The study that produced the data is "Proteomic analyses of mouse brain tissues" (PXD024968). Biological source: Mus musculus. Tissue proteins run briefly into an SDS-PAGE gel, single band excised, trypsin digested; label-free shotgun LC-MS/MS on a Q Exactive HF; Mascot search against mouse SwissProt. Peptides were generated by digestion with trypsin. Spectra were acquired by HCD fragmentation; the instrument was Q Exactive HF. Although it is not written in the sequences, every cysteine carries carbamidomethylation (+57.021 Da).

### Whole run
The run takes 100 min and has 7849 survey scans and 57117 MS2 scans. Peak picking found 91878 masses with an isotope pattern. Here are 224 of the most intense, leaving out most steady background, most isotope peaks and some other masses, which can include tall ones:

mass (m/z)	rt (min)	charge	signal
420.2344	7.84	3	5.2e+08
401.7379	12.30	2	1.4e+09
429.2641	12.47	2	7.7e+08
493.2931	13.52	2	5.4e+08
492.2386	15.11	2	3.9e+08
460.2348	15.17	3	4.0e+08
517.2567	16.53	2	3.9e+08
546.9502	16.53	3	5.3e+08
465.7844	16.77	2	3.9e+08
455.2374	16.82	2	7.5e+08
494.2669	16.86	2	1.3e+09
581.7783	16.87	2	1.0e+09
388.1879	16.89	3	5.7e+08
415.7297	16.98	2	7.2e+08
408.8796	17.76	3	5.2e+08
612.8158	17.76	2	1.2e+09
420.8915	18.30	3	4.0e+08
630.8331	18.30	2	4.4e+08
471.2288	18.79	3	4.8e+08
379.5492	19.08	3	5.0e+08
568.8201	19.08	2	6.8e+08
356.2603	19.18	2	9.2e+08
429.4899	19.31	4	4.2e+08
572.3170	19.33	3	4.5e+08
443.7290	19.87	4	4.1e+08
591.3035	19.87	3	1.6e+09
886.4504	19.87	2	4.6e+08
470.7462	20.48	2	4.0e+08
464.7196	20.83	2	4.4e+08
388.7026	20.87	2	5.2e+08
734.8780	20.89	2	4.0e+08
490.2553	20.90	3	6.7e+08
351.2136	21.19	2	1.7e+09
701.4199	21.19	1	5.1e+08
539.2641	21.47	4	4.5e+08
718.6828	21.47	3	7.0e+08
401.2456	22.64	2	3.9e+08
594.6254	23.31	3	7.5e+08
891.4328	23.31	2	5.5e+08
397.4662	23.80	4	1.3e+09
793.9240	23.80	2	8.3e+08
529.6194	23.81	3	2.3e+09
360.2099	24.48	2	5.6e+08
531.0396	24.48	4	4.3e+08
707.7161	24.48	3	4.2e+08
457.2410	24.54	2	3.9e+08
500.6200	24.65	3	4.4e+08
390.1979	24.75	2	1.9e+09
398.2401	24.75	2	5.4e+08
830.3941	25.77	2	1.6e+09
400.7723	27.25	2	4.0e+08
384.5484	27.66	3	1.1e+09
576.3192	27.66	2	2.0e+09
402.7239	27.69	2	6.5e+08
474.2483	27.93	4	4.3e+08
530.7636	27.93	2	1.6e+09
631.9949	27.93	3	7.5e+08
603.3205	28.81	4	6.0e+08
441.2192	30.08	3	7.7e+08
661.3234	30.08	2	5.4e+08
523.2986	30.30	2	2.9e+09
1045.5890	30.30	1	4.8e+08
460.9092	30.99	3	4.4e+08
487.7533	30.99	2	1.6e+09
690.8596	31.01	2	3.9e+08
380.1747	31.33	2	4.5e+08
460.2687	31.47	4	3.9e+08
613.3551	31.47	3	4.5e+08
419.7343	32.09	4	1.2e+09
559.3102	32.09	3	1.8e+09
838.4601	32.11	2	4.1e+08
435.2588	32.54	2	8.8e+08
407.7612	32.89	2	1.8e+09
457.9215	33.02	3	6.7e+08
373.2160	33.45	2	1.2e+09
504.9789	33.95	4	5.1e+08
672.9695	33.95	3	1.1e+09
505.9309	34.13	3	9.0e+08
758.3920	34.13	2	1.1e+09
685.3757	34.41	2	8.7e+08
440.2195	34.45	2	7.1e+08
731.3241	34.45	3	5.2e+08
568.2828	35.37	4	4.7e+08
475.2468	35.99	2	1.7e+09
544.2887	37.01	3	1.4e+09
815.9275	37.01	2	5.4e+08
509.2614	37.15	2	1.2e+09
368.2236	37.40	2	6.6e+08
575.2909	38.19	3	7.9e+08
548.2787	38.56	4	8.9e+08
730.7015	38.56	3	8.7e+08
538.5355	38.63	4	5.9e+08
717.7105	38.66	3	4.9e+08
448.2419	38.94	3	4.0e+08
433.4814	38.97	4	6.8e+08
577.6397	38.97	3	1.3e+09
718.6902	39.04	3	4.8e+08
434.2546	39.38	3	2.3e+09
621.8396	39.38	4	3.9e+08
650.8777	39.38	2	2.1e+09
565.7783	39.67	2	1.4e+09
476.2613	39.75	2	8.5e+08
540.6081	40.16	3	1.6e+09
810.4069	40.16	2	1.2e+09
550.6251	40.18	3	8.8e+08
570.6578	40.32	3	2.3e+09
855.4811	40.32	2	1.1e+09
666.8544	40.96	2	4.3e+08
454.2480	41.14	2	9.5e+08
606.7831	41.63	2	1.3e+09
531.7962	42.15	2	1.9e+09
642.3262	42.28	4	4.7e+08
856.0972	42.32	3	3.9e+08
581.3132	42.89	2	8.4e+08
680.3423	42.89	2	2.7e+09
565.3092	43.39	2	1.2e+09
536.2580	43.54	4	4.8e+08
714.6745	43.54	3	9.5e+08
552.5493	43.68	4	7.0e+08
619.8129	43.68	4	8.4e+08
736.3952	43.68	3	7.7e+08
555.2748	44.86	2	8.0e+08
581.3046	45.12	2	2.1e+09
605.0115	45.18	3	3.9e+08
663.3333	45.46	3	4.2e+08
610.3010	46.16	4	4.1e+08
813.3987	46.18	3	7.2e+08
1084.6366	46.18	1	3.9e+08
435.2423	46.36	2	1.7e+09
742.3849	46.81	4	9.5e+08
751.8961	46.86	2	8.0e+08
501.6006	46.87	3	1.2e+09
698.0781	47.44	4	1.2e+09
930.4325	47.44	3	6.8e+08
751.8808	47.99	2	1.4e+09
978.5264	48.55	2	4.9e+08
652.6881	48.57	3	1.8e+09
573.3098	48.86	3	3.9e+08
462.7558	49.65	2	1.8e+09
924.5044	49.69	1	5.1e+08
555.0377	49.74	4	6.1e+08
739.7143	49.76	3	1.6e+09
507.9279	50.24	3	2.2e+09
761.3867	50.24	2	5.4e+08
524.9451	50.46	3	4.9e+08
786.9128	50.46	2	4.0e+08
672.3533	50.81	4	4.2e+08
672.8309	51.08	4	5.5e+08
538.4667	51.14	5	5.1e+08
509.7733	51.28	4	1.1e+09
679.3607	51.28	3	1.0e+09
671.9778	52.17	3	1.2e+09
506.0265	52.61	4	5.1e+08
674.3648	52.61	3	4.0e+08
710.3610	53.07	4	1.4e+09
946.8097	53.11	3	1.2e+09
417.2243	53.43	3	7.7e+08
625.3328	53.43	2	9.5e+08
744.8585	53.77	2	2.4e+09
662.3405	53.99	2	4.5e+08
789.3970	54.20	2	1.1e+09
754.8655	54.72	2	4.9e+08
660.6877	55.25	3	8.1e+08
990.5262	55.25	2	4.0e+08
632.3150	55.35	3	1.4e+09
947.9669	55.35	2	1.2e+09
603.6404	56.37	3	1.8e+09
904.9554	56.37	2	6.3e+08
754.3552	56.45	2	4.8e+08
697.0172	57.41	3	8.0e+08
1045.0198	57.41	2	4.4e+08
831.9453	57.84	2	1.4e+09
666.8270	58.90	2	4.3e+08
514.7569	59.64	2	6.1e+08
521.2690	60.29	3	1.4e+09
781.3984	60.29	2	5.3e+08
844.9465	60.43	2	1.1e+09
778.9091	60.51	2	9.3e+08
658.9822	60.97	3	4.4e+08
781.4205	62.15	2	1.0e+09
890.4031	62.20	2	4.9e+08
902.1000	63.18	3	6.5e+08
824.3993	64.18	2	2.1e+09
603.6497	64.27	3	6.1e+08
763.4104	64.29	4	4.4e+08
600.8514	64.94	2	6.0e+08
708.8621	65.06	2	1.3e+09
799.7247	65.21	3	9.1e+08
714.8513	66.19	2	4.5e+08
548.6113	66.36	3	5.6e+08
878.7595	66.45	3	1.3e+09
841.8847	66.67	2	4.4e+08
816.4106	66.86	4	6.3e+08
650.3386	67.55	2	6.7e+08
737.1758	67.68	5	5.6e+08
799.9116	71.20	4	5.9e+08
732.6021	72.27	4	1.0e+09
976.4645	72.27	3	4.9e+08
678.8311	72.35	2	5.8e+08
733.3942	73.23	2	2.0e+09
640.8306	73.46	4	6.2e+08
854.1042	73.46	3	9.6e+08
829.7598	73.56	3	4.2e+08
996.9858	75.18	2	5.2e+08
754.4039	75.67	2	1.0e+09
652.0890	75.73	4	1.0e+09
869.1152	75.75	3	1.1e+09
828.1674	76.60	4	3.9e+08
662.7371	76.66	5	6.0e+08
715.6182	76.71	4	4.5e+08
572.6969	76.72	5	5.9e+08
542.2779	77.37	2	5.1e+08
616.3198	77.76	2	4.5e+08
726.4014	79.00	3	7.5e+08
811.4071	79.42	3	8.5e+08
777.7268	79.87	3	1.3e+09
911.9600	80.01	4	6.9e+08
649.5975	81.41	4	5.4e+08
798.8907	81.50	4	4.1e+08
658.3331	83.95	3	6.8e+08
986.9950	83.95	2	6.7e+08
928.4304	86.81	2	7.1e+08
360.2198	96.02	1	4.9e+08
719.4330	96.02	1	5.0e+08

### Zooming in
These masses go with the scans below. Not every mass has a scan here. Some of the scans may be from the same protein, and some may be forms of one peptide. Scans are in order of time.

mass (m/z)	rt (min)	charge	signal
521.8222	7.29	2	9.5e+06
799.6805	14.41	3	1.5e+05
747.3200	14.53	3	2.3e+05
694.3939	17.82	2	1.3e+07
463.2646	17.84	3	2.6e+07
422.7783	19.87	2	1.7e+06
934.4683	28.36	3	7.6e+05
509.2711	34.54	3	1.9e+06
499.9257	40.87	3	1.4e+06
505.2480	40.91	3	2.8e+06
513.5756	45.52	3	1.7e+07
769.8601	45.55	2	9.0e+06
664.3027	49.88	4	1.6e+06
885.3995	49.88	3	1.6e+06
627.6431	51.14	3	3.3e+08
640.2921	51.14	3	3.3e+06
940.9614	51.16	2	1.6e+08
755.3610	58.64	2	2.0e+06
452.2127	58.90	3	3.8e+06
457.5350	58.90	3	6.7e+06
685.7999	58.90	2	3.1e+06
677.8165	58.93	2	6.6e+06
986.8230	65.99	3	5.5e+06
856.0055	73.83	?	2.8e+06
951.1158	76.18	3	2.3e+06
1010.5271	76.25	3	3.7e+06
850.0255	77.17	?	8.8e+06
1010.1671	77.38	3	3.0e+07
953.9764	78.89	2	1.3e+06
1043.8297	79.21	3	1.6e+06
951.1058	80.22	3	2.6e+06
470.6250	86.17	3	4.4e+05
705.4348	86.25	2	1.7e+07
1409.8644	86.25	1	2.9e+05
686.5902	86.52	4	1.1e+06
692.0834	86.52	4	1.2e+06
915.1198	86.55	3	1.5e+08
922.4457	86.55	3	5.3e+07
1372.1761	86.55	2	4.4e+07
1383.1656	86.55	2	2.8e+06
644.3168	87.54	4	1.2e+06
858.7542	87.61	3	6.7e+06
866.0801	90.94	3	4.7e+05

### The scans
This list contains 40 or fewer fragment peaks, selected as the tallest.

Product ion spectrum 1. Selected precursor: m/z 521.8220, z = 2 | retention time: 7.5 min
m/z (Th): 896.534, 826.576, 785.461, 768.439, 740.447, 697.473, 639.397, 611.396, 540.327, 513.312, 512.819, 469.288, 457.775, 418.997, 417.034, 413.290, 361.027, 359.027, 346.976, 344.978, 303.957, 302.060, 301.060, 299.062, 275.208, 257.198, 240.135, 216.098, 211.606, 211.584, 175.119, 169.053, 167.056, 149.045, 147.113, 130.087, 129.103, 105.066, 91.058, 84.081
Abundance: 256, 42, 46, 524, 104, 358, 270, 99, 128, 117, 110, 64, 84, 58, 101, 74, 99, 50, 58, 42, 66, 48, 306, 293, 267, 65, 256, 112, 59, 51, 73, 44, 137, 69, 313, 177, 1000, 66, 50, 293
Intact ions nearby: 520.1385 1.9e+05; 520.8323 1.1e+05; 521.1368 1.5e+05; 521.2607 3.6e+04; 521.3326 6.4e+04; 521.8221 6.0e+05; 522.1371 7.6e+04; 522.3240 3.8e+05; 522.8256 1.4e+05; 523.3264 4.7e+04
Proposed peptides:
- RIAQAVEKK	99%
Protein: Beta-enolase (Eno3, P21550)
Ion assignments: 84.08 is imm(K-NH3) | 129.10 is y1-H2O | 130.09 is y1-NH3 | 147.11 is y1 | 257.20 is y2-H2O | 275.21 is y2 | 469.29 is b4 | 512.82 is p-H2O 2+ | 513.31 is p-NH3 2+ | 540.33 is b5 | 611.40 is a6 | 639.40 is b6 | 740.45 is a7 | 768.44 is b7 | 896.53 is b8

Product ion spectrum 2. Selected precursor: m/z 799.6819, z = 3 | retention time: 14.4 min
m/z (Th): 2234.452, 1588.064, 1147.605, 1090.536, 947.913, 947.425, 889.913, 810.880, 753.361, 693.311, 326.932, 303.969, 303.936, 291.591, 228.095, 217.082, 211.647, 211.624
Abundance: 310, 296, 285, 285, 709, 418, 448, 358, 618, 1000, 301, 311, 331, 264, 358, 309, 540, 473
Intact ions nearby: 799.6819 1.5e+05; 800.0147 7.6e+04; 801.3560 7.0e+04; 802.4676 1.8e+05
Proposed peptides:
- ASSEEDGTN[+0.9840]GASEASDEKEAAGKR	60%
Protein: Very-long-chain (3R)-3-hydroxyacyl-CoA dehydratase 1 (Hacd1, Q9QY80), if the peptide is right
Ion assignments: 228.10 is b3-H2O | 753.36 is y15 2+ | 810.88 is y16 2+ | 889.91 is y18 2+ | 947.43 is y19 2+ | 1090.54 is y10

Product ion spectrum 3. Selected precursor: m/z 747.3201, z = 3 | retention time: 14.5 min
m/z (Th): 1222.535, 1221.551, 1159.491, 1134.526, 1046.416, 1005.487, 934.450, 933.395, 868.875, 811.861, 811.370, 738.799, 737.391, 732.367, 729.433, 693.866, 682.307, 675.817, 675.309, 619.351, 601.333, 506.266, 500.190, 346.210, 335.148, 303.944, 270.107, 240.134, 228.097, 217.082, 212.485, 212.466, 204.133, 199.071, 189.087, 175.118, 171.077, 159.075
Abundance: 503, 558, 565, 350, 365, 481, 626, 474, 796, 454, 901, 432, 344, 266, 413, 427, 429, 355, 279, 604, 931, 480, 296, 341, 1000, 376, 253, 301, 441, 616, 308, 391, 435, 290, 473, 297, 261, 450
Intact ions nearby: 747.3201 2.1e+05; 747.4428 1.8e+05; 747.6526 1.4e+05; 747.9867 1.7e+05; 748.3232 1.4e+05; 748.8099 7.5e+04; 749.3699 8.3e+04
Proposed peptides:
- ASSEEDGTNGASEASDEKEAAGK	99%
Protein: Very-long-chain (3R)-3-hydroxyacyl-CoA dehydratase 1 (Hacd1, Q9QY80)
Ion assignments: 159.08 is b2 | 204.13 is y2 | 228.10 is b3-H2O | 346.21 is y4 | 675.31 is y14 2+ | 811.37 is y17 2+ | 868.88 is y18 2+ | 933.40 is y19 2+ | 934.45 is y9 | 1005.49 is y10 | 1134.53 is y11 | 1221.55 is y12

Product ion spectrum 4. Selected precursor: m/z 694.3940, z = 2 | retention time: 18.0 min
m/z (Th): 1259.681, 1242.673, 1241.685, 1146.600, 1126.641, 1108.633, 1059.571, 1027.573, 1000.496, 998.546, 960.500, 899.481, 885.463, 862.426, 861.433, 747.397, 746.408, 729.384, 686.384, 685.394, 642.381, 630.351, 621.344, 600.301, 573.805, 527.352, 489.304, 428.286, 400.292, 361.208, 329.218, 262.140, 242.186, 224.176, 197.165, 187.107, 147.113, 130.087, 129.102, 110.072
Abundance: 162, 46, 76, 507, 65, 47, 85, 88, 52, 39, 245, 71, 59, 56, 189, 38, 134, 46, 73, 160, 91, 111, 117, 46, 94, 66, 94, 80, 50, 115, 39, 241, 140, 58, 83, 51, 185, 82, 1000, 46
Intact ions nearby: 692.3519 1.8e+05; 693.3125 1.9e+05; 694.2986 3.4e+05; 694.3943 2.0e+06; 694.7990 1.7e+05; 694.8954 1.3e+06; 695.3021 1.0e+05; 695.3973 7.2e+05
Proposed peptides:
- KLSVVDQEKVDK	99%
Protein: Beta-enolase (Eno3, P21550)
Ion assignments: 129.10 is y1-H2O | 130.09 is y1-NH3 | 147.11 is y1 | 187.11 is SV internal | 224.18 is b2-H2O | 242.19 is b2 | 262.14 is y2 | 329.22 is b3 | 361.21 is y3 | 400.29 is a4 | 428.29 is b4 | 489.30 is y4 | 527.35 is b5 | 573.81 is y10 2+ | 621.34 is b11 2+ | 630.35 is y11 2+ | 642.38 is b6 | 685.39 is p-H2O 2+ | 729.38 is y6-NH3 | 746.41 is y6 | 861.43 is y7 | 899.48 is b8 | 960.50 is y8 | 1027.57 is b9 | 1059.57 is y9 | 1108.63 is b10-H2O | 1126.64 is b10 | 1146.60 is y10 | 1241.69 is b11 | 1242.67 is y11-NH3 | 1259.68 is y11

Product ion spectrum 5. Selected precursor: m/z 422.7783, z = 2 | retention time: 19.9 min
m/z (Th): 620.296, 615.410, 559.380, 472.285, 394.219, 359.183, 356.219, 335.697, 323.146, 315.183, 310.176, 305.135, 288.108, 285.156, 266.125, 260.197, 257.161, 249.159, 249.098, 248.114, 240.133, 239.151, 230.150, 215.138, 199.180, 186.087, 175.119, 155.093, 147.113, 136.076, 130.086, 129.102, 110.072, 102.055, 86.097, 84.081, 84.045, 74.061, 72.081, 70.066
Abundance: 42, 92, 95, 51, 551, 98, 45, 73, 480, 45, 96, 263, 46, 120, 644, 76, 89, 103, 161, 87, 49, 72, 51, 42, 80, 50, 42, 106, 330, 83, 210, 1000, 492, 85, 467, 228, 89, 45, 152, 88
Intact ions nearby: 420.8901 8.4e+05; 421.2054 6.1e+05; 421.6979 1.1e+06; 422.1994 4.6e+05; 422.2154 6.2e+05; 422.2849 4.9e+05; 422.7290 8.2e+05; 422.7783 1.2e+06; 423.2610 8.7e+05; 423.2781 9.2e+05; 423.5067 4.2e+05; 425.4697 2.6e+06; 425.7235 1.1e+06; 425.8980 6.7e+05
Proposed peptides:
- TKEILLK	75%
Ion assignments: 74.06 is a1 | 84.05 is imm(E-H2O) | 84.08 is imm(K-NH3) | 86.10 is imm(L/I) | 102.06 is imm(E) | 129.10 is y1-H2O | 130.09 is y1-NH3 | 147.11 is y1 | 230.15 is b2 | 260.20 is y2 | 615.41 is y5

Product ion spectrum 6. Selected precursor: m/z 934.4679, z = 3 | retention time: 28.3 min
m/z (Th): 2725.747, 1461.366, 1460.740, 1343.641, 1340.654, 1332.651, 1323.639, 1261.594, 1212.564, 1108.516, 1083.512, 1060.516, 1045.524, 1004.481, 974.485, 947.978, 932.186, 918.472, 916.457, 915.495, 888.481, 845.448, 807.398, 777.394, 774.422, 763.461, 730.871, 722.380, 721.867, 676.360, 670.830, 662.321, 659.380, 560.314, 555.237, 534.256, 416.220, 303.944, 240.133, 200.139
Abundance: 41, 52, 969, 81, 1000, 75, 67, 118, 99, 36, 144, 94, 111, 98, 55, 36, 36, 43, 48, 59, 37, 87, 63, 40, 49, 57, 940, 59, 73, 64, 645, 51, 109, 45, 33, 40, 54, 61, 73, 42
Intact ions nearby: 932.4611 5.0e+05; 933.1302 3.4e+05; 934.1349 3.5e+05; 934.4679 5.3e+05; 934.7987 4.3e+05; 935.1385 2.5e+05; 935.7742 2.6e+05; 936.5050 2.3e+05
Proposed peptides: unidentified

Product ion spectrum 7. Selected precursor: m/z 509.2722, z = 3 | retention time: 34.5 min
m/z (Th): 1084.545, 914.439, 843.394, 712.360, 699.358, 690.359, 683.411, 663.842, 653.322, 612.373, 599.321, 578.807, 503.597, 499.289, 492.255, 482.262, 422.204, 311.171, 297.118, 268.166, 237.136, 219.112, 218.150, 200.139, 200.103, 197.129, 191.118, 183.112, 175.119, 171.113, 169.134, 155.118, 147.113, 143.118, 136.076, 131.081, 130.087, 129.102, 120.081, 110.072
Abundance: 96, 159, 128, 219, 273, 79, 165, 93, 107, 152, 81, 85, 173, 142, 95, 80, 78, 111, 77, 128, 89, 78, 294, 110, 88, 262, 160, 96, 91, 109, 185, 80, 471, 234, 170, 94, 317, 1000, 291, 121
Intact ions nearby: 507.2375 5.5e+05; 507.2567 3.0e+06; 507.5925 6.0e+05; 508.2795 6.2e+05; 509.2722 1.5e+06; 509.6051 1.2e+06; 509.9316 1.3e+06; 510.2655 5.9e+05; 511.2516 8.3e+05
Proposed peptides: none found

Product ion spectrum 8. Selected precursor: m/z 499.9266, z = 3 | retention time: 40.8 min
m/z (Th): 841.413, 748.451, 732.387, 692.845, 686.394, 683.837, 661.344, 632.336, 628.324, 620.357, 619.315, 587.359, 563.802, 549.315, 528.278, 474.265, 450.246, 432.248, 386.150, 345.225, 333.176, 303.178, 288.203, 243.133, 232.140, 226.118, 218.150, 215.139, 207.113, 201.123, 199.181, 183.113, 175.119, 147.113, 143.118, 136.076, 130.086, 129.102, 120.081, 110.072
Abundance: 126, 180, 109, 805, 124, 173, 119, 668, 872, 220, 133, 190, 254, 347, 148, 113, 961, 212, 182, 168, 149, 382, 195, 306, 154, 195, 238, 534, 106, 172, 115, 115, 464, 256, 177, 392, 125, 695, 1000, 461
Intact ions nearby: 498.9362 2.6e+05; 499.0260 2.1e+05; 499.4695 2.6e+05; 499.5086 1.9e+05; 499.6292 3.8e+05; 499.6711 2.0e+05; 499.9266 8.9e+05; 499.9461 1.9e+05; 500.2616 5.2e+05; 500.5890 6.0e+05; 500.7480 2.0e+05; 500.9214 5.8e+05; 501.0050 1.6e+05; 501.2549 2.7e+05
Proposed peptides: unknown

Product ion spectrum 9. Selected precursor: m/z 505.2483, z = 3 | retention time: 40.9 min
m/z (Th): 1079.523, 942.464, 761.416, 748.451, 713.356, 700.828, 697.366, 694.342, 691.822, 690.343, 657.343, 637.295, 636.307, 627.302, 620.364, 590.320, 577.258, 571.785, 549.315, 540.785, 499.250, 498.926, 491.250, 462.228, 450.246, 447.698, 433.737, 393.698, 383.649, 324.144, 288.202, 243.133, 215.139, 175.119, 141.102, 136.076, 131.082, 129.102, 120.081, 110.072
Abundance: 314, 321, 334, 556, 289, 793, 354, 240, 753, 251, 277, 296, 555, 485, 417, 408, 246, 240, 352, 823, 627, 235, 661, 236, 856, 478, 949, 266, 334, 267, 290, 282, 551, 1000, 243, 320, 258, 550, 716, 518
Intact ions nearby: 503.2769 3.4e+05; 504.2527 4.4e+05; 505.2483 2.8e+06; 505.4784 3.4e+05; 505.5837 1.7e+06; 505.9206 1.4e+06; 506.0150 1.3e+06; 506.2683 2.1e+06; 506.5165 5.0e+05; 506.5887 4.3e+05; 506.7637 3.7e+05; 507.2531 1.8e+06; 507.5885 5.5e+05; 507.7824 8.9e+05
Proposed peptides:
- IEEALGDKAVFAGR with a calcium ion in place of two protons (+37.947 Da) (unlocalised)	90%
Protein: Beta-enolase (Eno3, P21550)
Ion assignments: 120.08 is imm(F) | 175.12 is y1 | 215.14 is a2 | 243.13 is b2 | 447.70 is b8 2+ | 450.25 is y4 | 499.25 is p-H2O 3+ | 549.32 is y5 | 571.79 is y11 2+ | 627.30 is y12-H2O 2+ | 636.31 is y12 2+ | 691.82 is y13-H2O 2+ | 700.83 is y13 2+ | 748.45 is y7

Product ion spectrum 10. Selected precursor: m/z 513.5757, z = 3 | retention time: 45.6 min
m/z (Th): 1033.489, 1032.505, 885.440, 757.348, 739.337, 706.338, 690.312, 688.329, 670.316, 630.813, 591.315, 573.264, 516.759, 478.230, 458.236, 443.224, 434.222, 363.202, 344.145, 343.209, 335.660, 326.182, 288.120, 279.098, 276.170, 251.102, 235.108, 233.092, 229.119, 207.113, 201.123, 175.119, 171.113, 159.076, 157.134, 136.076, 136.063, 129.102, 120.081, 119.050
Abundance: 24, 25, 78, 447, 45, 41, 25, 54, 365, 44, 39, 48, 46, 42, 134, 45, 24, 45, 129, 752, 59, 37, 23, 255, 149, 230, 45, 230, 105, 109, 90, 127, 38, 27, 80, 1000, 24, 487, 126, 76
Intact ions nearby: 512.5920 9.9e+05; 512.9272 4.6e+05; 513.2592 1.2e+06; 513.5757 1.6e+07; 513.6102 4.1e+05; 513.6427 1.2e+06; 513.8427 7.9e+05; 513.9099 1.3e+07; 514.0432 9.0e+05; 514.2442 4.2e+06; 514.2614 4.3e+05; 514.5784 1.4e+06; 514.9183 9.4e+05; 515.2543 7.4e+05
Proposed peptides:
- YDLDFKSPDDPAR	99%
Protein: Beta-enolase (Eno3, P21550)
Ion assignments: 120.08 is imm(F) | 136.08 is imm(Y) | 175.12 is y1 | 201.12 is DL-CO internal | 229.12 is DL internal | 251.10 is a2 | 276.17 is FK internal | 279.10 is b2 | 326.18 is y3-NH3 | 335.66 is y6 2+ | 343.21 is y3 | 344.15 is DLD internal | 363.20 is FKS internal | 434.22 is y8-H2O 2+ | 443.22 is y8 2+ | 458.24 is y4 | 478.23 is DFKS internal | 516.76 is y9 2+ | 573.26 is y5 | 630.81 is y11 2+ | 670.32 is y6 | 688.33 is y12 2+ | 739.34 is y7-H2O | 757.35 is y7 | 885.44 is y8 | 1032.51 is y9

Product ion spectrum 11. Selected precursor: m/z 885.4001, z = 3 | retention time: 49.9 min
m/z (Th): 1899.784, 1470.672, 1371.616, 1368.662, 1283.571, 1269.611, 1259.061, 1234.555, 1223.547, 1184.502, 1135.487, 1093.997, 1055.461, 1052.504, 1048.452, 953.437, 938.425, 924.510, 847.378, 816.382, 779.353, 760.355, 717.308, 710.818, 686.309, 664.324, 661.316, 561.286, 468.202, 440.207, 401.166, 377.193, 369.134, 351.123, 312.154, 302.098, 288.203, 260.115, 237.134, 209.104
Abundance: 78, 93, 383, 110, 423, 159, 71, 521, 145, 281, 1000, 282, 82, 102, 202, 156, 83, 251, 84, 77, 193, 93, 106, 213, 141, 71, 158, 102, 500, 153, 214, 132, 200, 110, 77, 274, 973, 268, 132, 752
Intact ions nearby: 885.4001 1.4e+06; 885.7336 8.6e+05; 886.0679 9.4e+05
Proposed peptides:
- HACVPVDFEEVHVSSNADEEDIR	99%
Protein: Isocitrate dehydrogenase [NAD] subunit gamma 1, mitochondrial (Idh3g, P70404)
Ion assignments: 209.10 is b2 | 237.13 is VH internal | 288.20 is y2 | 312.15 is PVD internal | 351.12 is b3-H2O | 369.13 is b3 | 440.21 is a4 | 468.20 is b4 | 661.32 is y5 | 664.32 is b6 | 686.31 is y12 2+ | 710.82 is b12 2+ | 717.31 is PVDFEE internal | 760.36 is b13 2+ | 779.35 is b7 | 847.38 is y7 | 938.43 is y16 2+ | 1048.45 is y9 | 1055.46 is b9 | 1094.00 is y19 2+ | 1135.49 is y10 | 1184.50 is b10 | 1223.55 is y21 2+ | 1234.56 is y11 | 1259.06 is y22 2+ | 1283.57 is b11 | 1371.62 is y12 | 1470.67 is y13

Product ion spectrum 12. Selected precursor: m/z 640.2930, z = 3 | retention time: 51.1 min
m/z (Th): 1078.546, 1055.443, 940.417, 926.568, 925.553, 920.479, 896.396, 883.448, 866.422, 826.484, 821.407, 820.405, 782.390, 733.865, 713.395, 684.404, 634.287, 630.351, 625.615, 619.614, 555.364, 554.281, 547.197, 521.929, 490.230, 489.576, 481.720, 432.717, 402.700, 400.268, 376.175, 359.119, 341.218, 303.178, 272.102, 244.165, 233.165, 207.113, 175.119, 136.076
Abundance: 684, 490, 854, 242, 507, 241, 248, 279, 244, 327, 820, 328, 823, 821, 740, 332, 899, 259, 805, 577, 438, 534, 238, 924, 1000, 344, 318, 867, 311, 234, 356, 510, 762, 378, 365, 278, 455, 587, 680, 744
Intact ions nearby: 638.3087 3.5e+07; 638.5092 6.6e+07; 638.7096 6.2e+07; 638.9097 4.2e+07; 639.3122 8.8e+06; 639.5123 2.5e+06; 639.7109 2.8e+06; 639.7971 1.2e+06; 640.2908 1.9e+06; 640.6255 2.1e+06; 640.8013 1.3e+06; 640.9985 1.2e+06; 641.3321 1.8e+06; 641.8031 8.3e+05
Proposed peptides:
- AYTGREFDDLPLAEQR with a calcium ion in place of two protons (+37.947 Da); the site is not settled	40%
Protein: Sarcoplasmic/endoplasmic reticulum calcium ATPase 1 (Atp2a1, Q8R429), if the peptide is right
Ion assignments: 136.08 is imm(Y) | 175.12 is y1 | 207.11 is a2 | 303.18 is y2 | 481.72 is y8-NH3 2+ | 490.23 is y8 2+ | 547.20 is b9 2+ | 634.29 is p-H2O 3+ | 713.40 is y6 | 826.48 is y7 | 940.42 is b8

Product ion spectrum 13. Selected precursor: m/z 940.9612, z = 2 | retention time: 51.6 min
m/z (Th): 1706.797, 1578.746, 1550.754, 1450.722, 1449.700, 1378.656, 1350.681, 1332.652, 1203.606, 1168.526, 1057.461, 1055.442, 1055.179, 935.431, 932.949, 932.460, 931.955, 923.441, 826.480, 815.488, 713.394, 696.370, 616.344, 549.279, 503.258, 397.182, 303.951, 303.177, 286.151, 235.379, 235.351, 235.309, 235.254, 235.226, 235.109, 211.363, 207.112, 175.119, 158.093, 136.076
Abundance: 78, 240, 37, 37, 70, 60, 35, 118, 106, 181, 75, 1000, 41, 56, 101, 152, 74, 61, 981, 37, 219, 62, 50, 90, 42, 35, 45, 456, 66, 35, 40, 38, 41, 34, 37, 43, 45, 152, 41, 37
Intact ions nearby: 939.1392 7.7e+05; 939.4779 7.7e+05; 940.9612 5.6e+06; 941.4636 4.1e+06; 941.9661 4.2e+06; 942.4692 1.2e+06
Proposed peptides:
- AYTGREFDDLPLAEQR	99%
Protein: Sarcoplasmic/endoplasmic reticulum calcium ATPase 1 (Atp2a1, Q8R429)
Ion assignments: 136.08 is imm(Y) | 158.09 is y1-NH3 | 175.12 is y1 | 207.11 is a2 | 235.11 is b2 | 286.15 is y2-NH3 | 303.18 is y2 | 503.26 is y4 | 549.28 is b5 | 616.34 is y5 | 696.37 is y6-NH3 | 713.39 is y6 | 826.48 is y7 | 931.96 is p-H2O 2+ | 932.46 is p-H2O 2+ 13C | 1055.44 is b9 | 1168.53 is b10 | 1203.61 is y10 | 1332.65 is y11 | 1378.66 is b12 | 1449.70 is b13 | 1550.75 is a14 | 1578.75 is b14 | 1706.80 is b15

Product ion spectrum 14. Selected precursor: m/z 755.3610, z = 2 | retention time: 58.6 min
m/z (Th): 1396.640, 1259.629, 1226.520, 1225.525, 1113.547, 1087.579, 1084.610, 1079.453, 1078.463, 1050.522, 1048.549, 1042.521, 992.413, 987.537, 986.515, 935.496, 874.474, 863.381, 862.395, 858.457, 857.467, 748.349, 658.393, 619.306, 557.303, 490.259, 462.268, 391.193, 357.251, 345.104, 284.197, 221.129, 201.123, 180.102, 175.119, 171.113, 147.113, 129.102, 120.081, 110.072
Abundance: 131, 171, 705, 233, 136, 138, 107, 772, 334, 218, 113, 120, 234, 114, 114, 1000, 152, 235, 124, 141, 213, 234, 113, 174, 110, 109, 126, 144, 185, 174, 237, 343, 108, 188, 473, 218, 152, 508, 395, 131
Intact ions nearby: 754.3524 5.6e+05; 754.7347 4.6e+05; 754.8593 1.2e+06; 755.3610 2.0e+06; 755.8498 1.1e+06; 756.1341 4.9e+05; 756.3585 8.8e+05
Proposed peptides:
- IGIFSEN[+0.9840]EEVTDR	95%
Protein: Sarcoplasmic/endoplasmic reticulum calcium ATPase 1 (Atp2a1, Q8R429)
Ion assignments: 120.08 is imm(F) | 171.11 is b2 | 175.12 is y1 | 201.12 is VT internal | 284.20 is b3 | 391.19 is y3 | 490.26 is y4 | 619.31 is y5 | 748.35 is y6 | 863.38 is y7 | 992.41 is y8 | 1079.45 is y9 | 1226.52 is y10 | 1396.64 is y12

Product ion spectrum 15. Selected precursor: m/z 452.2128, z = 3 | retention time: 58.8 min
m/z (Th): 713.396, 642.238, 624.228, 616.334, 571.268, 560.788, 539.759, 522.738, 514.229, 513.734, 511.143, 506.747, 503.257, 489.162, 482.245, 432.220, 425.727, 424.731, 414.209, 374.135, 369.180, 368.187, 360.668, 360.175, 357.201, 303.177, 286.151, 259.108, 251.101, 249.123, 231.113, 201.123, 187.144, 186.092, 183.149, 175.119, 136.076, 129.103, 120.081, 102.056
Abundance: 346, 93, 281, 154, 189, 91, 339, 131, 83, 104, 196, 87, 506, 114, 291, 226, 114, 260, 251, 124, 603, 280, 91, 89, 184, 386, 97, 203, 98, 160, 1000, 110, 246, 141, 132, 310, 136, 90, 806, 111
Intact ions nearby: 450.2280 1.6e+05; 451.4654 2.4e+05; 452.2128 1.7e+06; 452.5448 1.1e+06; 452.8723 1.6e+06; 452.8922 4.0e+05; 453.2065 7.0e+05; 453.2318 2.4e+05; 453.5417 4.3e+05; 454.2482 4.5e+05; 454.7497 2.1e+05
Against scan 13, the neutral mass is about 526.29 Da lighter. Recurring here: that scan's y1, y2, y4, y5 and y6. Shifted by that mass: that scan's b10 to 642.24 (b5 here).
Proposed peptides:
- EFDDLPLAEQR with a sodium ion in place of a proton (+21.982 Da) (unlocalised)	90%
Protein: Sarcoplasmic/endoplasmic reticulum calcium ATPase 1 (Atp2a1, Q8R429)
Ion assignments: 102.06 is a1 | 120.08 is imm(F) | 175.12 is y1 | 249.12 is a2 | 251.10 is D[+21.9819]L internal | 259.11 is b2-H2O | 286.15 is y2-NH3 | 303.18 is y2 | 357.20 is y6 2+ | 360.18 is y9 3+ | 374.14 is b3-H2O | 414.21 is y3-H2O | 432.22 is y3 | 482.25 is y8 2+ | 503.26 is y4 | 511.14 is b4-H2O | 539.76 is y9 2+ | 616.33 is y5 | 624.23 is b5-H2O | 642.24 is b5 | 713.40 is y6

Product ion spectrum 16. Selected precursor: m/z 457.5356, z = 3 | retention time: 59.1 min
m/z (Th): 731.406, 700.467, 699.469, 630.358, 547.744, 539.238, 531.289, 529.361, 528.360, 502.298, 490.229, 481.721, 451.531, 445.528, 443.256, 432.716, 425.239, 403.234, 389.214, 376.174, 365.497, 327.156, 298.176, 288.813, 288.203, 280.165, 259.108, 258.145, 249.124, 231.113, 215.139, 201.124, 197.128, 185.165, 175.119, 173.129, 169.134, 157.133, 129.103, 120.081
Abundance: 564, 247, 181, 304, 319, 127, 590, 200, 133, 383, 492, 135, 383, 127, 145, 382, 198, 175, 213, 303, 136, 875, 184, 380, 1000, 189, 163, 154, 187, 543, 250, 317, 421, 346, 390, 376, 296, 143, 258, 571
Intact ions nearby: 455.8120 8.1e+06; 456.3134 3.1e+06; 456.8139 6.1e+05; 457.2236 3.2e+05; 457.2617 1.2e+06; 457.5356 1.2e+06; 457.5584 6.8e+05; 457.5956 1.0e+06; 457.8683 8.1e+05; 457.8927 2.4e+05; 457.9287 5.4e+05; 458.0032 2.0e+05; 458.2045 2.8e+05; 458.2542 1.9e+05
Against scan 15, the neutral mass is about 15.97 Da heavier. The peaks in common include scan 15's y1. Shifted by that mass, divided by the ion's charge: that scan's y8 2+ to 490.23, y9 2+ to 547.74, y9 3+ to 365.50.
Proposed peptides:
- EFDDLPLAEQR plus a calcium ion in place of two protons (+37.947 Da), site not determined	90%
Protein: Sarcoplasmic/endoplasmic reticulum calcium ATPase 1 (Atp2a1, Q8R429)
Ion assignments: 120.08 is imm(F) | 175.12 is y1 | 249.12 is a2 | 259.11 is b2-H2O | 327.16 is y8 3+ | 365.50 is y9 3+ | 376.17 is y6 2+ | 432.72 is y7 2+ | 451.53 is p-H2O 3+ | 481.72 is y8-NH3 2+ | 490.23 is y8 2+ | 547.74 is y9 2+

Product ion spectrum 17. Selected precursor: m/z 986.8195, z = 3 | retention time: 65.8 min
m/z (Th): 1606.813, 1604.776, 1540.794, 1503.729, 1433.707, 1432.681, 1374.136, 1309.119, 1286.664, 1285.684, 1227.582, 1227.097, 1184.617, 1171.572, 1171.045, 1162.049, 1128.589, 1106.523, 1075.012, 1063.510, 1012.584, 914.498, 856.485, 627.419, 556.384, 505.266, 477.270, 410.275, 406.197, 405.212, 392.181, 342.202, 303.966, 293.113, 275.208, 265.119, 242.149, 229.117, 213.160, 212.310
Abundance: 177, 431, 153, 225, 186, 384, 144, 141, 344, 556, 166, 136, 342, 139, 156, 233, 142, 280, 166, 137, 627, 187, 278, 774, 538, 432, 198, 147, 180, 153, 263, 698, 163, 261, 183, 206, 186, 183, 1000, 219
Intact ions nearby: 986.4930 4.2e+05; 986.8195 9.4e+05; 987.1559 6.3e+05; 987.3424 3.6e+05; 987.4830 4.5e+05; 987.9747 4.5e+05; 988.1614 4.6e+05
Proposed peptides:
- IVEYLQ[+0.9840]SYDEITAM[+15.9949]TGDGVNDAPALKK	65%
- IVEYLQSYDEITAM[+15.9949]TGDGVNDAPALKK with an M+1 precursor	30%
Protein: Sarcoplasmic/endoplasmic reticulum calcium ATPase 1 (Atp2a1, Q8R429)
Ion assignments under the best match: 213.16 is b2 | 229.12 is VE internal | 265.12 is EY-CO internal | 275.21 is y2 | 293.11 is EY internal | 342.20 is b3 | 392.18 is VEY internal | 406.20 is EYL internal | 410.28 is PALK internal | 477.27 is a4 | 505.27 is b4 | 556.38 is y5 | 627.42 is y6 | 856.49 is y8 | 1012.58 is y10 | 1106.52 is y21 2+ | 1162.05 is y22-H2O 2+ | 1171.05 is y22 2+ | 1184.62 is y12 | 1227.58 is y23 2+ | 1285.68 is y13 | 1309.12 is y24 2+ | 1503.73 is y15 | 1540.79 is y16-CH4SO | 1604.78 is y16

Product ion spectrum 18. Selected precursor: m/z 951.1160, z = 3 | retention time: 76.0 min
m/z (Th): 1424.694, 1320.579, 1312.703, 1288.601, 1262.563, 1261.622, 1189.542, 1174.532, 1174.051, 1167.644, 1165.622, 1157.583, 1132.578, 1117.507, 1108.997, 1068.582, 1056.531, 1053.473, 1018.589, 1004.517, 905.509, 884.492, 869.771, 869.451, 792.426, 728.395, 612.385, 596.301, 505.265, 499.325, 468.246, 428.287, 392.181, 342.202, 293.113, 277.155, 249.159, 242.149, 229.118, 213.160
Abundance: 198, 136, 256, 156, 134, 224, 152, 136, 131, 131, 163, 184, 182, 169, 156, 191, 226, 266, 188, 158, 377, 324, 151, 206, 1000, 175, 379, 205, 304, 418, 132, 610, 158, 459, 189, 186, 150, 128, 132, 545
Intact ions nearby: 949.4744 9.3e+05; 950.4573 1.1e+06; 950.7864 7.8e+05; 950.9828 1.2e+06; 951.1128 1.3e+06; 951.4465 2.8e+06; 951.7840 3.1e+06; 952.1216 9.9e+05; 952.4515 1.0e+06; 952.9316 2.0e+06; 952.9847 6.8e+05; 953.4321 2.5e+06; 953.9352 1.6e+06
Proposed peptides:
- IVEYLQSYDEITAM[+15.9949]TGDGVNDAPALK and a sodium ion in place of a proton (+21.982 Da), position not fixed by the fragments	40%
Protein: Sarcoplasmic/endoplasmic reticulum calcium ATPase 1 (Atp2a1, Q8R429), if the peptide is right
Ion assignments: 213.16 is b2 | 229.12 is VE internal | 242.15 is LQ internal | 249.16 is YL-CO internal | 277.16 is YL internal | 293.11 is EY internal | 342.20 is b3 | 392.18 is VEY internal | 428.29 is y4 | 499.33 is y5 | 505.27 is b4 | 728.40 is y7 | 884.49 is y9 | 1053.47 is y20 2+ | 1056.53 is y11 | 1109.00 is y21-NH3 2+ | 1117.51 is y21 2+ | 1157.58 is y12 | 1174.05 is y22 2+ | 1262.56 is b10

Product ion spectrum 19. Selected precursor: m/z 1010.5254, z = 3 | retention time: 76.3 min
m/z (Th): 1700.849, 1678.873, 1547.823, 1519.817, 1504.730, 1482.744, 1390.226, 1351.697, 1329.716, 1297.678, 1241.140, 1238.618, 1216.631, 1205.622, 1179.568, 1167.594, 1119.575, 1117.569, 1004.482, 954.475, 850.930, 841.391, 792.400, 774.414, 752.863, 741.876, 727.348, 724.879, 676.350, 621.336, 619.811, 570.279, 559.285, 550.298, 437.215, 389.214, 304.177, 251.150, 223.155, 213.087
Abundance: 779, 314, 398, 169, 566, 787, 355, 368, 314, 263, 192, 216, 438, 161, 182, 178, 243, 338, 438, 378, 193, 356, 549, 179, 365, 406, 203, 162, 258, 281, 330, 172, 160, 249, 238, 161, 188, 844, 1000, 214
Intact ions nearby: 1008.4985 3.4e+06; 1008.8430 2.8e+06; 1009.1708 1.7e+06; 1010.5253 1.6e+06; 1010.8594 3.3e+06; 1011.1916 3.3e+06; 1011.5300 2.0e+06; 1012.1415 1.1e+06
Proposed peptides: unassigned

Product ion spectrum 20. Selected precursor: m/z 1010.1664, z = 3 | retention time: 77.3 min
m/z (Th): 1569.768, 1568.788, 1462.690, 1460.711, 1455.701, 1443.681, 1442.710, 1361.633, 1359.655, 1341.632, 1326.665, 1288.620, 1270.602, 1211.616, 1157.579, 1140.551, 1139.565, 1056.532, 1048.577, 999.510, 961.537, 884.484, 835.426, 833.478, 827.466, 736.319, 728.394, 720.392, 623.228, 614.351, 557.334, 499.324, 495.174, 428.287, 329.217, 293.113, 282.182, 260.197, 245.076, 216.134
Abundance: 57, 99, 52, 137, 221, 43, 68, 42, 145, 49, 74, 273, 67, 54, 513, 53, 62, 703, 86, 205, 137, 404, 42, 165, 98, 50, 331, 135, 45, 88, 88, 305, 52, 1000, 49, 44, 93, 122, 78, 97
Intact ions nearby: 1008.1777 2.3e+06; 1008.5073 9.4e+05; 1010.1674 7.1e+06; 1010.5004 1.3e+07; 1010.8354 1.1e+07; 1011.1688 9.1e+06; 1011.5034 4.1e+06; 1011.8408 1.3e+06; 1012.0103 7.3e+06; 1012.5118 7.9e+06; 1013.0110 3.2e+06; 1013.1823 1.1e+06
Proposed peptides:
- SKIVEYLQSYDEITAMTGDGVNDAPALK	99%
Protein: Sarcoplasmic/endoplasmic reticulum calcium ATPase 1 (Atp2a1, Q8R429)
Ion assignments: 216.13 is b2 | 245.08 is DE internal | 260.20 is y2 | 282.18 is PAL internal | 293.11 is EY internal | 329.22 is b3 | 428.29 is b4 | 495.17 is SYDE internal | 499.32 is y5 | 557.33 is b5 | 614.35 is y6 | 720.39 is b6 | 728.39 is y7 | 827.47 is y8 | 833.48 is b7 | 835.43 is b14 2+ | 884.48 is y9 | 961.54 is b8 | 999.51 is y10 | 1048.58 is b9 | 1056.53 is y11 | 1139.57 is y12-H2O | 1140.55 is y12-NH3 | 1157.58 is y12 | 1270.60 is y13-H2O | 1288.62 is y13 | 1326.67 is b11 | 1359.66 is y14 | 1443.68 is y15-NH3 | 1455.70 is b12 | 1460.71 is y15 | 1568.79 is b13

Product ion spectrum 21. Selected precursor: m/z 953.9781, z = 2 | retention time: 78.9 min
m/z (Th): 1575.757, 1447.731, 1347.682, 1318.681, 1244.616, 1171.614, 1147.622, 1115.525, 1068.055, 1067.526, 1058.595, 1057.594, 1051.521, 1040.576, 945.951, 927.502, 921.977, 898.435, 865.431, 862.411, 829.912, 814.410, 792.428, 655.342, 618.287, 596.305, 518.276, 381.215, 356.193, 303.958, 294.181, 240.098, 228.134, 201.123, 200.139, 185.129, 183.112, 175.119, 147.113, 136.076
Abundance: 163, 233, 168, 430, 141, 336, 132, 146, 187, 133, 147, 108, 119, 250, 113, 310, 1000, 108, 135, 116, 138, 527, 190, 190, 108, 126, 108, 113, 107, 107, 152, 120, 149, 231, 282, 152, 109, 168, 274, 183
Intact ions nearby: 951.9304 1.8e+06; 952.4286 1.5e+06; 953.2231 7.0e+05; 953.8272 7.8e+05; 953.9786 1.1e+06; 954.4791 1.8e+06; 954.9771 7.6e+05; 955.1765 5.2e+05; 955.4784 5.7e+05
Proposed peptides: no reliable match

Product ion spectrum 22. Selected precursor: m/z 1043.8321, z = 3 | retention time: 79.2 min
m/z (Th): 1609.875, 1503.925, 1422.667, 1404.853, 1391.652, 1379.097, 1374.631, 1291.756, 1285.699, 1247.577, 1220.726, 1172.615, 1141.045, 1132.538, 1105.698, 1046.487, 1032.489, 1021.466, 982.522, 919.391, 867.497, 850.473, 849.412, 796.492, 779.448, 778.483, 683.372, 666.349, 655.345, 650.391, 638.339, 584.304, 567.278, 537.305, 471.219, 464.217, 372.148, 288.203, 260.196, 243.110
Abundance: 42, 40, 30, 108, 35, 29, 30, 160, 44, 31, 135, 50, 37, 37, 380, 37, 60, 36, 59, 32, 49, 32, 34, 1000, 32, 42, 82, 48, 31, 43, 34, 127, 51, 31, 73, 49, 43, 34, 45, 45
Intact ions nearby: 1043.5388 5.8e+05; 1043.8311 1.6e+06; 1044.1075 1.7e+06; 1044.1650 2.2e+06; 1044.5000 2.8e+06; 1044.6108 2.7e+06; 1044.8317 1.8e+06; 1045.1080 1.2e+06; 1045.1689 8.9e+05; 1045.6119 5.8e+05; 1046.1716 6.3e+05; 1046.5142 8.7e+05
Proposed peptides:
- YGKDATNVGDEGGFAPNILENNEALELLK with a potassium ion in place of a proton (+37.956 Da) (unlocalised)	40%
Protein: Beta-enolase (Eno3, P21550), if the peptide is right
Ion assignments: 260.20 is y2 | 464.22 is b4 | 849.41 is b8 | 1021.47 is b10 | 1046.49 is y19-NH3 2+ | 1132.54 is y21-NH3 2+ | 1141.05 is y21 2+ | 1172.62 is y10 | 1247.58 is y23 2+ | 1285.70 is y11 | 1379.10 is b26 2+ | 1609.88 is y14

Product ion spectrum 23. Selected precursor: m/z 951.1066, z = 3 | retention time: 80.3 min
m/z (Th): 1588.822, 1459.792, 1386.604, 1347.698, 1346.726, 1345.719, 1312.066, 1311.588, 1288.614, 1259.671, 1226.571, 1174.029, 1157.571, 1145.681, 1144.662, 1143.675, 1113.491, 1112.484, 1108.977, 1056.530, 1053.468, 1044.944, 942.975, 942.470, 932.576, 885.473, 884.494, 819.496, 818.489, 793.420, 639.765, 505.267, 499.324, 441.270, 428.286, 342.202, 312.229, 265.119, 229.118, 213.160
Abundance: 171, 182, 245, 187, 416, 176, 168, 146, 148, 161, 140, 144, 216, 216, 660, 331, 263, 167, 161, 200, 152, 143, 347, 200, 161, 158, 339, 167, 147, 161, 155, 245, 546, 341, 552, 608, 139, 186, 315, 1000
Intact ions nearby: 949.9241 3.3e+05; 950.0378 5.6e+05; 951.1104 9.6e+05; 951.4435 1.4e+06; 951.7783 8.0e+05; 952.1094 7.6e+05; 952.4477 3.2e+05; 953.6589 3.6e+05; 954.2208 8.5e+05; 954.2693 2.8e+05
Proposed peptides:
- IVEYLQSYDEITAMTGDGVNDAPALK and a calcium ion in place of two protons (+37.947 Da), position not fixed by the fragments	40%
Protein: Sarcoplasmic/endoplasmic reticulum calcium ATPase 1 (Atp2a1, Q8R429), if the peptide is right
Ion assignments: 213.16 is b2 | 229.12 is VE internal | 342.20 is b3 | 428.29 is y4 | 499.32 is y5 | 505.27 is b4 | 884.49 is y9 | 1044.94 is y20-NH3 2+ | 1053.47 is y20 2+ | 1056.53 is y11 | 1108.98 is y21-NH3 2+ | 1157.57 is y12 | 1174.03 is y22 2+ | 1288.61 is y13 | 1311.59 is y24-NH3 2+

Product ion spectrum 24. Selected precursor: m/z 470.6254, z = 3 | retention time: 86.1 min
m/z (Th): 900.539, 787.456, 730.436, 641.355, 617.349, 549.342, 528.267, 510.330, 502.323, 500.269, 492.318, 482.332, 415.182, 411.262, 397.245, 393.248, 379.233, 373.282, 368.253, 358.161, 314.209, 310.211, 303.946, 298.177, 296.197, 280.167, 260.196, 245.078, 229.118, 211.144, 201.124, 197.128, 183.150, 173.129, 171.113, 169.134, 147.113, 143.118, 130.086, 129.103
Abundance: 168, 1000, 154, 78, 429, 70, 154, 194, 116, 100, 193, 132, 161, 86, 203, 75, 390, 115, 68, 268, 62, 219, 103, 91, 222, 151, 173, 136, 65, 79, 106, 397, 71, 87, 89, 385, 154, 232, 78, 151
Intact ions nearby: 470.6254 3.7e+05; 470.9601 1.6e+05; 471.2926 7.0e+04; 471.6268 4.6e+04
Proposed peptides:
- ISLPVIGLDELLK	99%
Protein: Sarcoplasmic/endoplasmic reticulum calcium ATPase 1 (Atp2a1, Q8R429)
Ion assignments: 129.10 is y1-H2O | 130.09 is y1-NH3 | 143.12 is IG-CO internal | 147.11 is y1 | 169.13 is PV-CO internal | 171.11 is IG internal | 173.13 is a2 | 183.15 is LP-CO internal | 197.13 is PV internal | 201.12 is b2 | 211.14 is LP internal | 229.12 is LD internal | 245.08 is DE internal | 260.20 is y2 | 280.17 is SLP-H2O internal | 296.20 is b3-H2O | 298.18 is SLP internal | 310.21 is LPV internal | 314.21 is b3 | 358.16 is LDE internal | 373.28 is y3 | 393.25 is b4-H2O | 397.25 is SLPV internal | 411.26 is b4 | 415.18 is GLDE internal | 482.33 is a5 | 492.32 is b5-H2O | 502.32 is y4 | 510.33 is b5 | 617.35 is y5 | 730.44 is y6 | 787.46 is y7 | 900.54 is y8

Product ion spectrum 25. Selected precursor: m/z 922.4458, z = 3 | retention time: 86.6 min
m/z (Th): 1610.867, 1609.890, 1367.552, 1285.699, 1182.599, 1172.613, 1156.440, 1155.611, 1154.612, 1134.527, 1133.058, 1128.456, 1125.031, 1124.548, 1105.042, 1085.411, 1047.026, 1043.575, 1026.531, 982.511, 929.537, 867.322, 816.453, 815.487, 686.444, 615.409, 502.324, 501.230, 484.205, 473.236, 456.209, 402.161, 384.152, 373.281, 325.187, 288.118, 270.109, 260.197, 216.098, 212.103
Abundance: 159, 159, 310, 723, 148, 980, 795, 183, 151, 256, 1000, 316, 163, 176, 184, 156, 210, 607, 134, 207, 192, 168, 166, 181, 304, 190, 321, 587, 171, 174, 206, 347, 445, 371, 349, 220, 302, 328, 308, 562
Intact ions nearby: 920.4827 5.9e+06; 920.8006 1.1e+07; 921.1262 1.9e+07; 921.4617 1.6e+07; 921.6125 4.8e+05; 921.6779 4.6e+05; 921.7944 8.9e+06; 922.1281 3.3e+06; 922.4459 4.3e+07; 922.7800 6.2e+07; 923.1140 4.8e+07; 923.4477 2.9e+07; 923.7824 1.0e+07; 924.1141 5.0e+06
Proposed peptides:
- DATNVGDEGGFAPNILENNEALELLK and a sodium ion in place of a proton (+21.982 Da), position not fixed by the fragments	90%
Protein: Beta-enolase (Eno3, P21550)
Ion assignments: 212.10 is PN internal | 216.10 is TN internal | 260.20 is y2 | 270.11 is b3-H2O | 288.12 is b3 | 325.19 is PNI internal | 373.28 is y3 | 384.15 is b4-H2O | 402.16 is b4 | 473.24 is a5 | 484.21 is b5-NH3 | 501.23 is b5 | 502.32 is y4 | 615.41 is y5 | 686.44 is y6 | 815.49 is y7 | 929.54 is y8 | 1026.53 is y9-NH3 | 1043.58 is y9 | 1047.03 is y19 2+ | 1085.41 is b11 | 1124.55 is y21-NH3 2+ | 1128.46 is a12 | 1133.06 is y21 2+ | 1154.61 is y10-H2O | 1155.61 is y10-H2O 13C | 1156.44 is b12 | 1172.61 is y10 | 1182.60 is y22 2+ | 1285.70 is y11 | 1367.55 is b14 | 1609.89 is y14

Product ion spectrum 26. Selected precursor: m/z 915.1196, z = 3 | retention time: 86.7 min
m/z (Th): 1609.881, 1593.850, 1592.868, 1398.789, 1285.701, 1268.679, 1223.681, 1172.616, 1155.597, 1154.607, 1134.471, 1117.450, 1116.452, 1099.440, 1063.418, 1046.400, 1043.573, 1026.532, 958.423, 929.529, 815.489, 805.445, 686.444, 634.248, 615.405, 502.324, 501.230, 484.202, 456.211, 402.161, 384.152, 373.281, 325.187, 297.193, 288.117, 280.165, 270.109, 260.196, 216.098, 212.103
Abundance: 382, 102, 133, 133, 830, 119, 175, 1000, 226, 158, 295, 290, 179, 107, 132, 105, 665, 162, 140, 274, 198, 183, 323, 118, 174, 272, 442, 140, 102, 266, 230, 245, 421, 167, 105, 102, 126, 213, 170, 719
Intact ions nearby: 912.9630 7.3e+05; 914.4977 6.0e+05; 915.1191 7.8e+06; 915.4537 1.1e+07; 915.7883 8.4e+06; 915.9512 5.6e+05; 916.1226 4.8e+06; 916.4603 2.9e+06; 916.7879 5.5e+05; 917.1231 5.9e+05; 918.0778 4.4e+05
Compared with scan 25, this peptide measures about 21.98 Da lighter. Recurring here: scan 25's y5, y6, y7, y8, y9, y10, y11 and y14. Shifted by that mass: that scan's b12 to 1134.47.
Proposed peptides:
- DATNVGDEGGFAPNILENNEALELLK	99%
Protein: Beta-enolase (Eno3, P21550)
Ion assignments: 212.10 is PN internal | 216.10 is TN internal | 260.20 is y2 | 270.11 is b3-H2O | 288.12 is b3 | 325.19 is PNI internal | 373.28 is y3 | 384.15 is b4-H2O | 402.16 is b4 | 484.20 is b5-NH3 | 501.23 is b5 | 502.32 is y4 | 615.41 is y5 | 686.44 is y6 | 805.45 is y14 2+ | 815.49 is y7 | 929.53 is y8 | 1043.57 is y9 | 1046.40 is b11-NH3 | 1116.45 is b12-H2O | 1117.45 is b12-NH3 | 1134.47 is b12 | 1154.61 is y10-H2O | 1155.60 is y10-NH3 | 1172.62 is y10 | 1268.68 is y11-NH3 | 1285.70 is y11 | 1398.79 is y12 | 1592.87 is y14-NH3 | 1609.88 is y14

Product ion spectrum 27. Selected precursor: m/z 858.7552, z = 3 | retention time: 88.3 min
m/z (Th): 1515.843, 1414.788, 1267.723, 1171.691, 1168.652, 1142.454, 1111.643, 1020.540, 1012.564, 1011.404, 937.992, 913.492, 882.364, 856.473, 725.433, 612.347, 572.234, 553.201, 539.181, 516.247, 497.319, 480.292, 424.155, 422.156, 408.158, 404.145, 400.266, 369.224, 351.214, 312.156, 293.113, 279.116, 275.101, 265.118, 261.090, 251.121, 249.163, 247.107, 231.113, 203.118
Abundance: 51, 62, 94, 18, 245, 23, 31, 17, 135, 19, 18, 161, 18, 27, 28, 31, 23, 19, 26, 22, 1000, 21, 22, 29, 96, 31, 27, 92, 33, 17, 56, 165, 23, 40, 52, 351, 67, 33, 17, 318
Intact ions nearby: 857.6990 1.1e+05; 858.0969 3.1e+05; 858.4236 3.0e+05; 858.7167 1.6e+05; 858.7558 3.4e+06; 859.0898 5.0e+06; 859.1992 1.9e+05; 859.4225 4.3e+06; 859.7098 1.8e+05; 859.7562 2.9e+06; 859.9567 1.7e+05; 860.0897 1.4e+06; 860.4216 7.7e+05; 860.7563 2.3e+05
Proposed peptides:
- FMEYEMDLTFVGVVGMLDPPRK	99%
Protein: Sarcoplasmic/endoplasmic reticulum calcium ATPase 1 (Atp2a1, Q8R429)
Ion assignments: 249.16 is y4 2+ | 251.12 is a2 | 261.09 is ME internal | 265.12 is EY-CO internal | 275.10 is EY-H2O internal | 279.12 is b2 | 293.11 is EY internal | 351.21 is PPR internal | 400.27 is y3 | 404.15 is EYE-H2O internal | 408.16 is b3 | 422.16 is EYE internal | 424.16 is MEY internal | 480.29 is y4-NH3 | 497.32 is y4 | 539.18 is YEMD internal | 553.20 is MEYE internal | 612.35 is y5 | 725.43 is y6 | 856.47 is y7 | 913.49 is y8 | 937.99 is y17 2+ | 1012.56 is y9 | 1111.64 is y10 | 1142.45 is b9-H2O | 1168.65 is y11 | 1267.72 is y12 | 1414.79 is y13 | 1515.84 is y14

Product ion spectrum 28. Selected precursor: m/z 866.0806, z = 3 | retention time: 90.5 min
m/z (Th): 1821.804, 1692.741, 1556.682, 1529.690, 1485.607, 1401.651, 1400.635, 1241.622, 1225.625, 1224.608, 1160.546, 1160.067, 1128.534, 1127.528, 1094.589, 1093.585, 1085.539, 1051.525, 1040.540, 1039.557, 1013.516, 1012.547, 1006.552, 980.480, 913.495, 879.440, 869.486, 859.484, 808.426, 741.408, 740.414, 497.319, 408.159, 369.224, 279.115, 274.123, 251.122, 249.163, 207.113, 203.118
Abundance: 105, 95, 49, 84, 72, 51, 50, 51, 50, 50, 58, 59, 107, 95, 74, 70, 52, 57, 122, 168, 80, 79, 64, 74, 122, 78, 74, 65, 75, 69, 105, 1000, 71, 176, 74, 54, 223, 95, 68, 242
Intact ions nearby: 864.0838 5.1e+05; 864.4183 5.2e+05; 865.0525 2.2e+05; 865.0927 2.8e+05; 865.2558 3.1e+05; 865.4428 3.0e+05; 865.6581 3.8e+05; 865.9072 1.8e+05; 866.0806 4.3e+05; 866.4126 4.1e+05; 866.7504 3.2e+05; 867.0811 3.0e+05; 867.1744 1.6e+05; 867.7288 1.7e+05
Proposed peptides:
- FMEYEMDLTFVGVVGMLDPPRK plus a sodium ion in place of a proton (+21.982 Da), site not determined	40%
Protein: Sarcoplasmic/endoplasmic reticulum calcium ATPase 1 (Atp2a1, Q8R429), if the peptide is right
Ion assignments: 249.16 is y4 2+ | 251.12 is a2 | 279.12 is b2 | 408.16 is b3 | 497.32 is y4 | 913.50 is y8 | 1012.55 is y9 | 1013.52 is y18 2+ | 1094.59 is y10-NH3 | 1485.61 is b12

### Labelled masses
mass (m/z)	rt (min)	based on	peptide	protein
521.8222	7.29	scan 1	RIAQAVEKK	Eno3
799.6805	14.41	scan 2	ASSEEDGTN[+0.9840]GASEASDEKEAAGKR (uncertain)	Hacd1, if the peptide is right
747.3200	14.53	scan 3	ASSEEDGTNGASEASDEKEAAGK	Hacd1
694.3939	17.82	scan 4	KLSVVDQEKVDK	Eno3
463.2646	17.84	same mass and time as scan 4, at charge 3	KLSVVDQEKVDK	Eno3
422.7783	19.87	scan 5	TKEILLK (uncertain)	-
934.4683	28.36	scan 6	unassigned	-
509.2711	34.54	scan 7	unassigned	-
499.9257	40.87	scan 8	unassigned	-
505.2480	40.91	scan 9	IEEALGDKAVFAGR, carrying a calcium ion in place of two protons (+37.947 Da) at an undetermined site	Eno3
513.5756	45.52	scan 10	YDLDFKSPDDPAR	Eno3
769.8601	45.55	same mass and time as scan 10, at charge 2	YDLDFKSPDDPAR	Eno3
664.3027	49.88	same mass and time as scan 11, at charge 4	HACVPVDFEEVHVSSNADEEDIR	Idh3g
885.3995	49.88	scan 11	HACVPVDFEEVHVSSNADEEDIR	Idh3g
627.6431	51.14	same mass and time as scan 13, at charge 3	AYTGREFDDLPLAEQR	Atp2a1
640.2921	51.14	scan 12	AYTGREFDDLPLAEQR and a calcium ion in place of two protons (+37.947 Da), position not fixed by the fragments (only a guess)	Atp2a1, if the peptide is right
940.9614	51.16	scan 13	AYTGREFDDLPLAEQR	Atp2a1
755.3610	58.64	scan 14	IGIFSEN[+0.9840]EEVTDR	Atp2a1
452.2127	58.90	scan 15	EFDDLPLAEQR with a sodium ion in place of a proton (+21.982 Da) (unlocalised)	Atp2a1
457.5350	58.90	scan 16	EFDDLPLAEQR with a calcium ion in place of two protons (+37.947 Da); the site is not settled	Atp2a1
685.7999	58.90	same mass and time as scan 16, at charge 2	EFDDLPLAEQR with a calcium ion in place of two protons (+37.947 Da); the site is not settled	Atp2a1
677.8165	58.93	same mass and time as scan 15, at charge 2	EFDDLPLAEQR and a sodium ion in place of a proton (+21.982 Da), position not fixed by the fragments	Atp2a1
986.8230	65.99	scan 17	IVEYLQ[+0.9840]SYDEITAM[+15.9949]TGDGVNDAPALKK (uncertain)	Atp2a1
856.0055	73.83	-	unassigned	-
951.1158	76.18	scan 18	IVEYLQSYDEITAM[+15.9949]TGDGVNDAPALK with a sodium ion in place of a proton (+21.982 Da) (unlocalised) (only a guess)	Atp2a1, if the peptide is right
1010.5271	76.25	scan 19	unassigned	-
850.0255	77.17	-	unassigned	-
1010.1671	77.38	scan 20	SKIVEYLQSYDEITAMTGDGVNDAPALK	Atp2a1
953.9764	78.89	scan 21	unassigned	-
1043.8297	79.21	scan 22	YGKDATNVGDEGGFAPNILENNEALELLK, carrying a potassium ion in place of a proton (+37.956 Da) at an undetermined site (only a guess)	Eno3, if the peptide is right
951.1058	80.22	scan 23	IVEYLQSYDEITAMTGDGVNDAPALK and a calcium ion in place of two protons (+37.947 Da), position not fixed by the fragments (only a guess)	Atp2a1, if the peptide is right
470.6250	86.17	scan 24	ISLPVIGLDELLK	Atp2a1
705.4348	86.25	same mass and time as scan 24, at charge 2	ISLPVIGLDELLK	Atp2a1
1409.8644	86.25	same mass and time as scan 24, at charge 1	ISLPVIGLDELLK	Atp2a1
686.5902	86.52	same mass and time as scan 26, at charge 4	DATNVGDEGGFAPNILENNEALELLK	Eno3
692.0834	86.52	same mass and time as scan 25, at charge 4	DATNVGDEGGFAPNILENNEALELLK with a sodium ion in place of a proton (+21.982 Da) (unlocalised)	Eno3
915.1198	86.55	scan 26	DATNVGDEGGFAPNILENNEALELLK	Eno3
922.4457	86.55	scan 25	DATNVGDEGGFAPNILENNEALELLK and a sodium ion in place of a proton (+21.982 Da), position not fixed by the fragments	Eno3
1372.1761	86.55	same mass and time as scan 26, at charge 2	DATNVGDEGGFAPNILENNEALELLK	Eno3
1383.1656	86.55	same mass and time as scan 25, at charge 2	DATNVGDEGGFAPNILENNEALELLK and a sodium ion in place of a proton (+21.982 Da), position not fixed by the fragments	Eno3
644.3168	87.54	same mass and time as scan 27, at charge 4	FMEYEMDLTFVGVVGMLDPPRK	Atp2a1
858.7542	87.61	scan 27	FMEYEMDLTFVGVVGMLDPPRK	Atp2a1
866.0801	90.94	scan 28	FMEYEMDLTFVGVVGMLDPPRK and a sodium ion in place of a proton (+21.982 Da), position not fixed by the fragments (only a guess)	Atp2a1, if the peptide is right

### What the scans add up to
- Scans 1, 4, 9, 10, 25 and 26: 5 peptides of Beta-enolase (Eno3, P21550). These scans cover residues 81-92, 203-228, 257-269, 327-335 and 413-426 of its 434 residues. Scan 22 may belong here too.
- Scans 13, 14, 15, 16, 17, 20, 24 and 27: 7 peptides of Sarcoplasmic/endoplasmic reticulum calcium ATPase 1 (Atp2a1, Q8R429). These scans cover residues 584-605, 639-667, 685-713 and 973-985 of its 994 residues. Scans 12, 18, 23 and 28 may belong here too.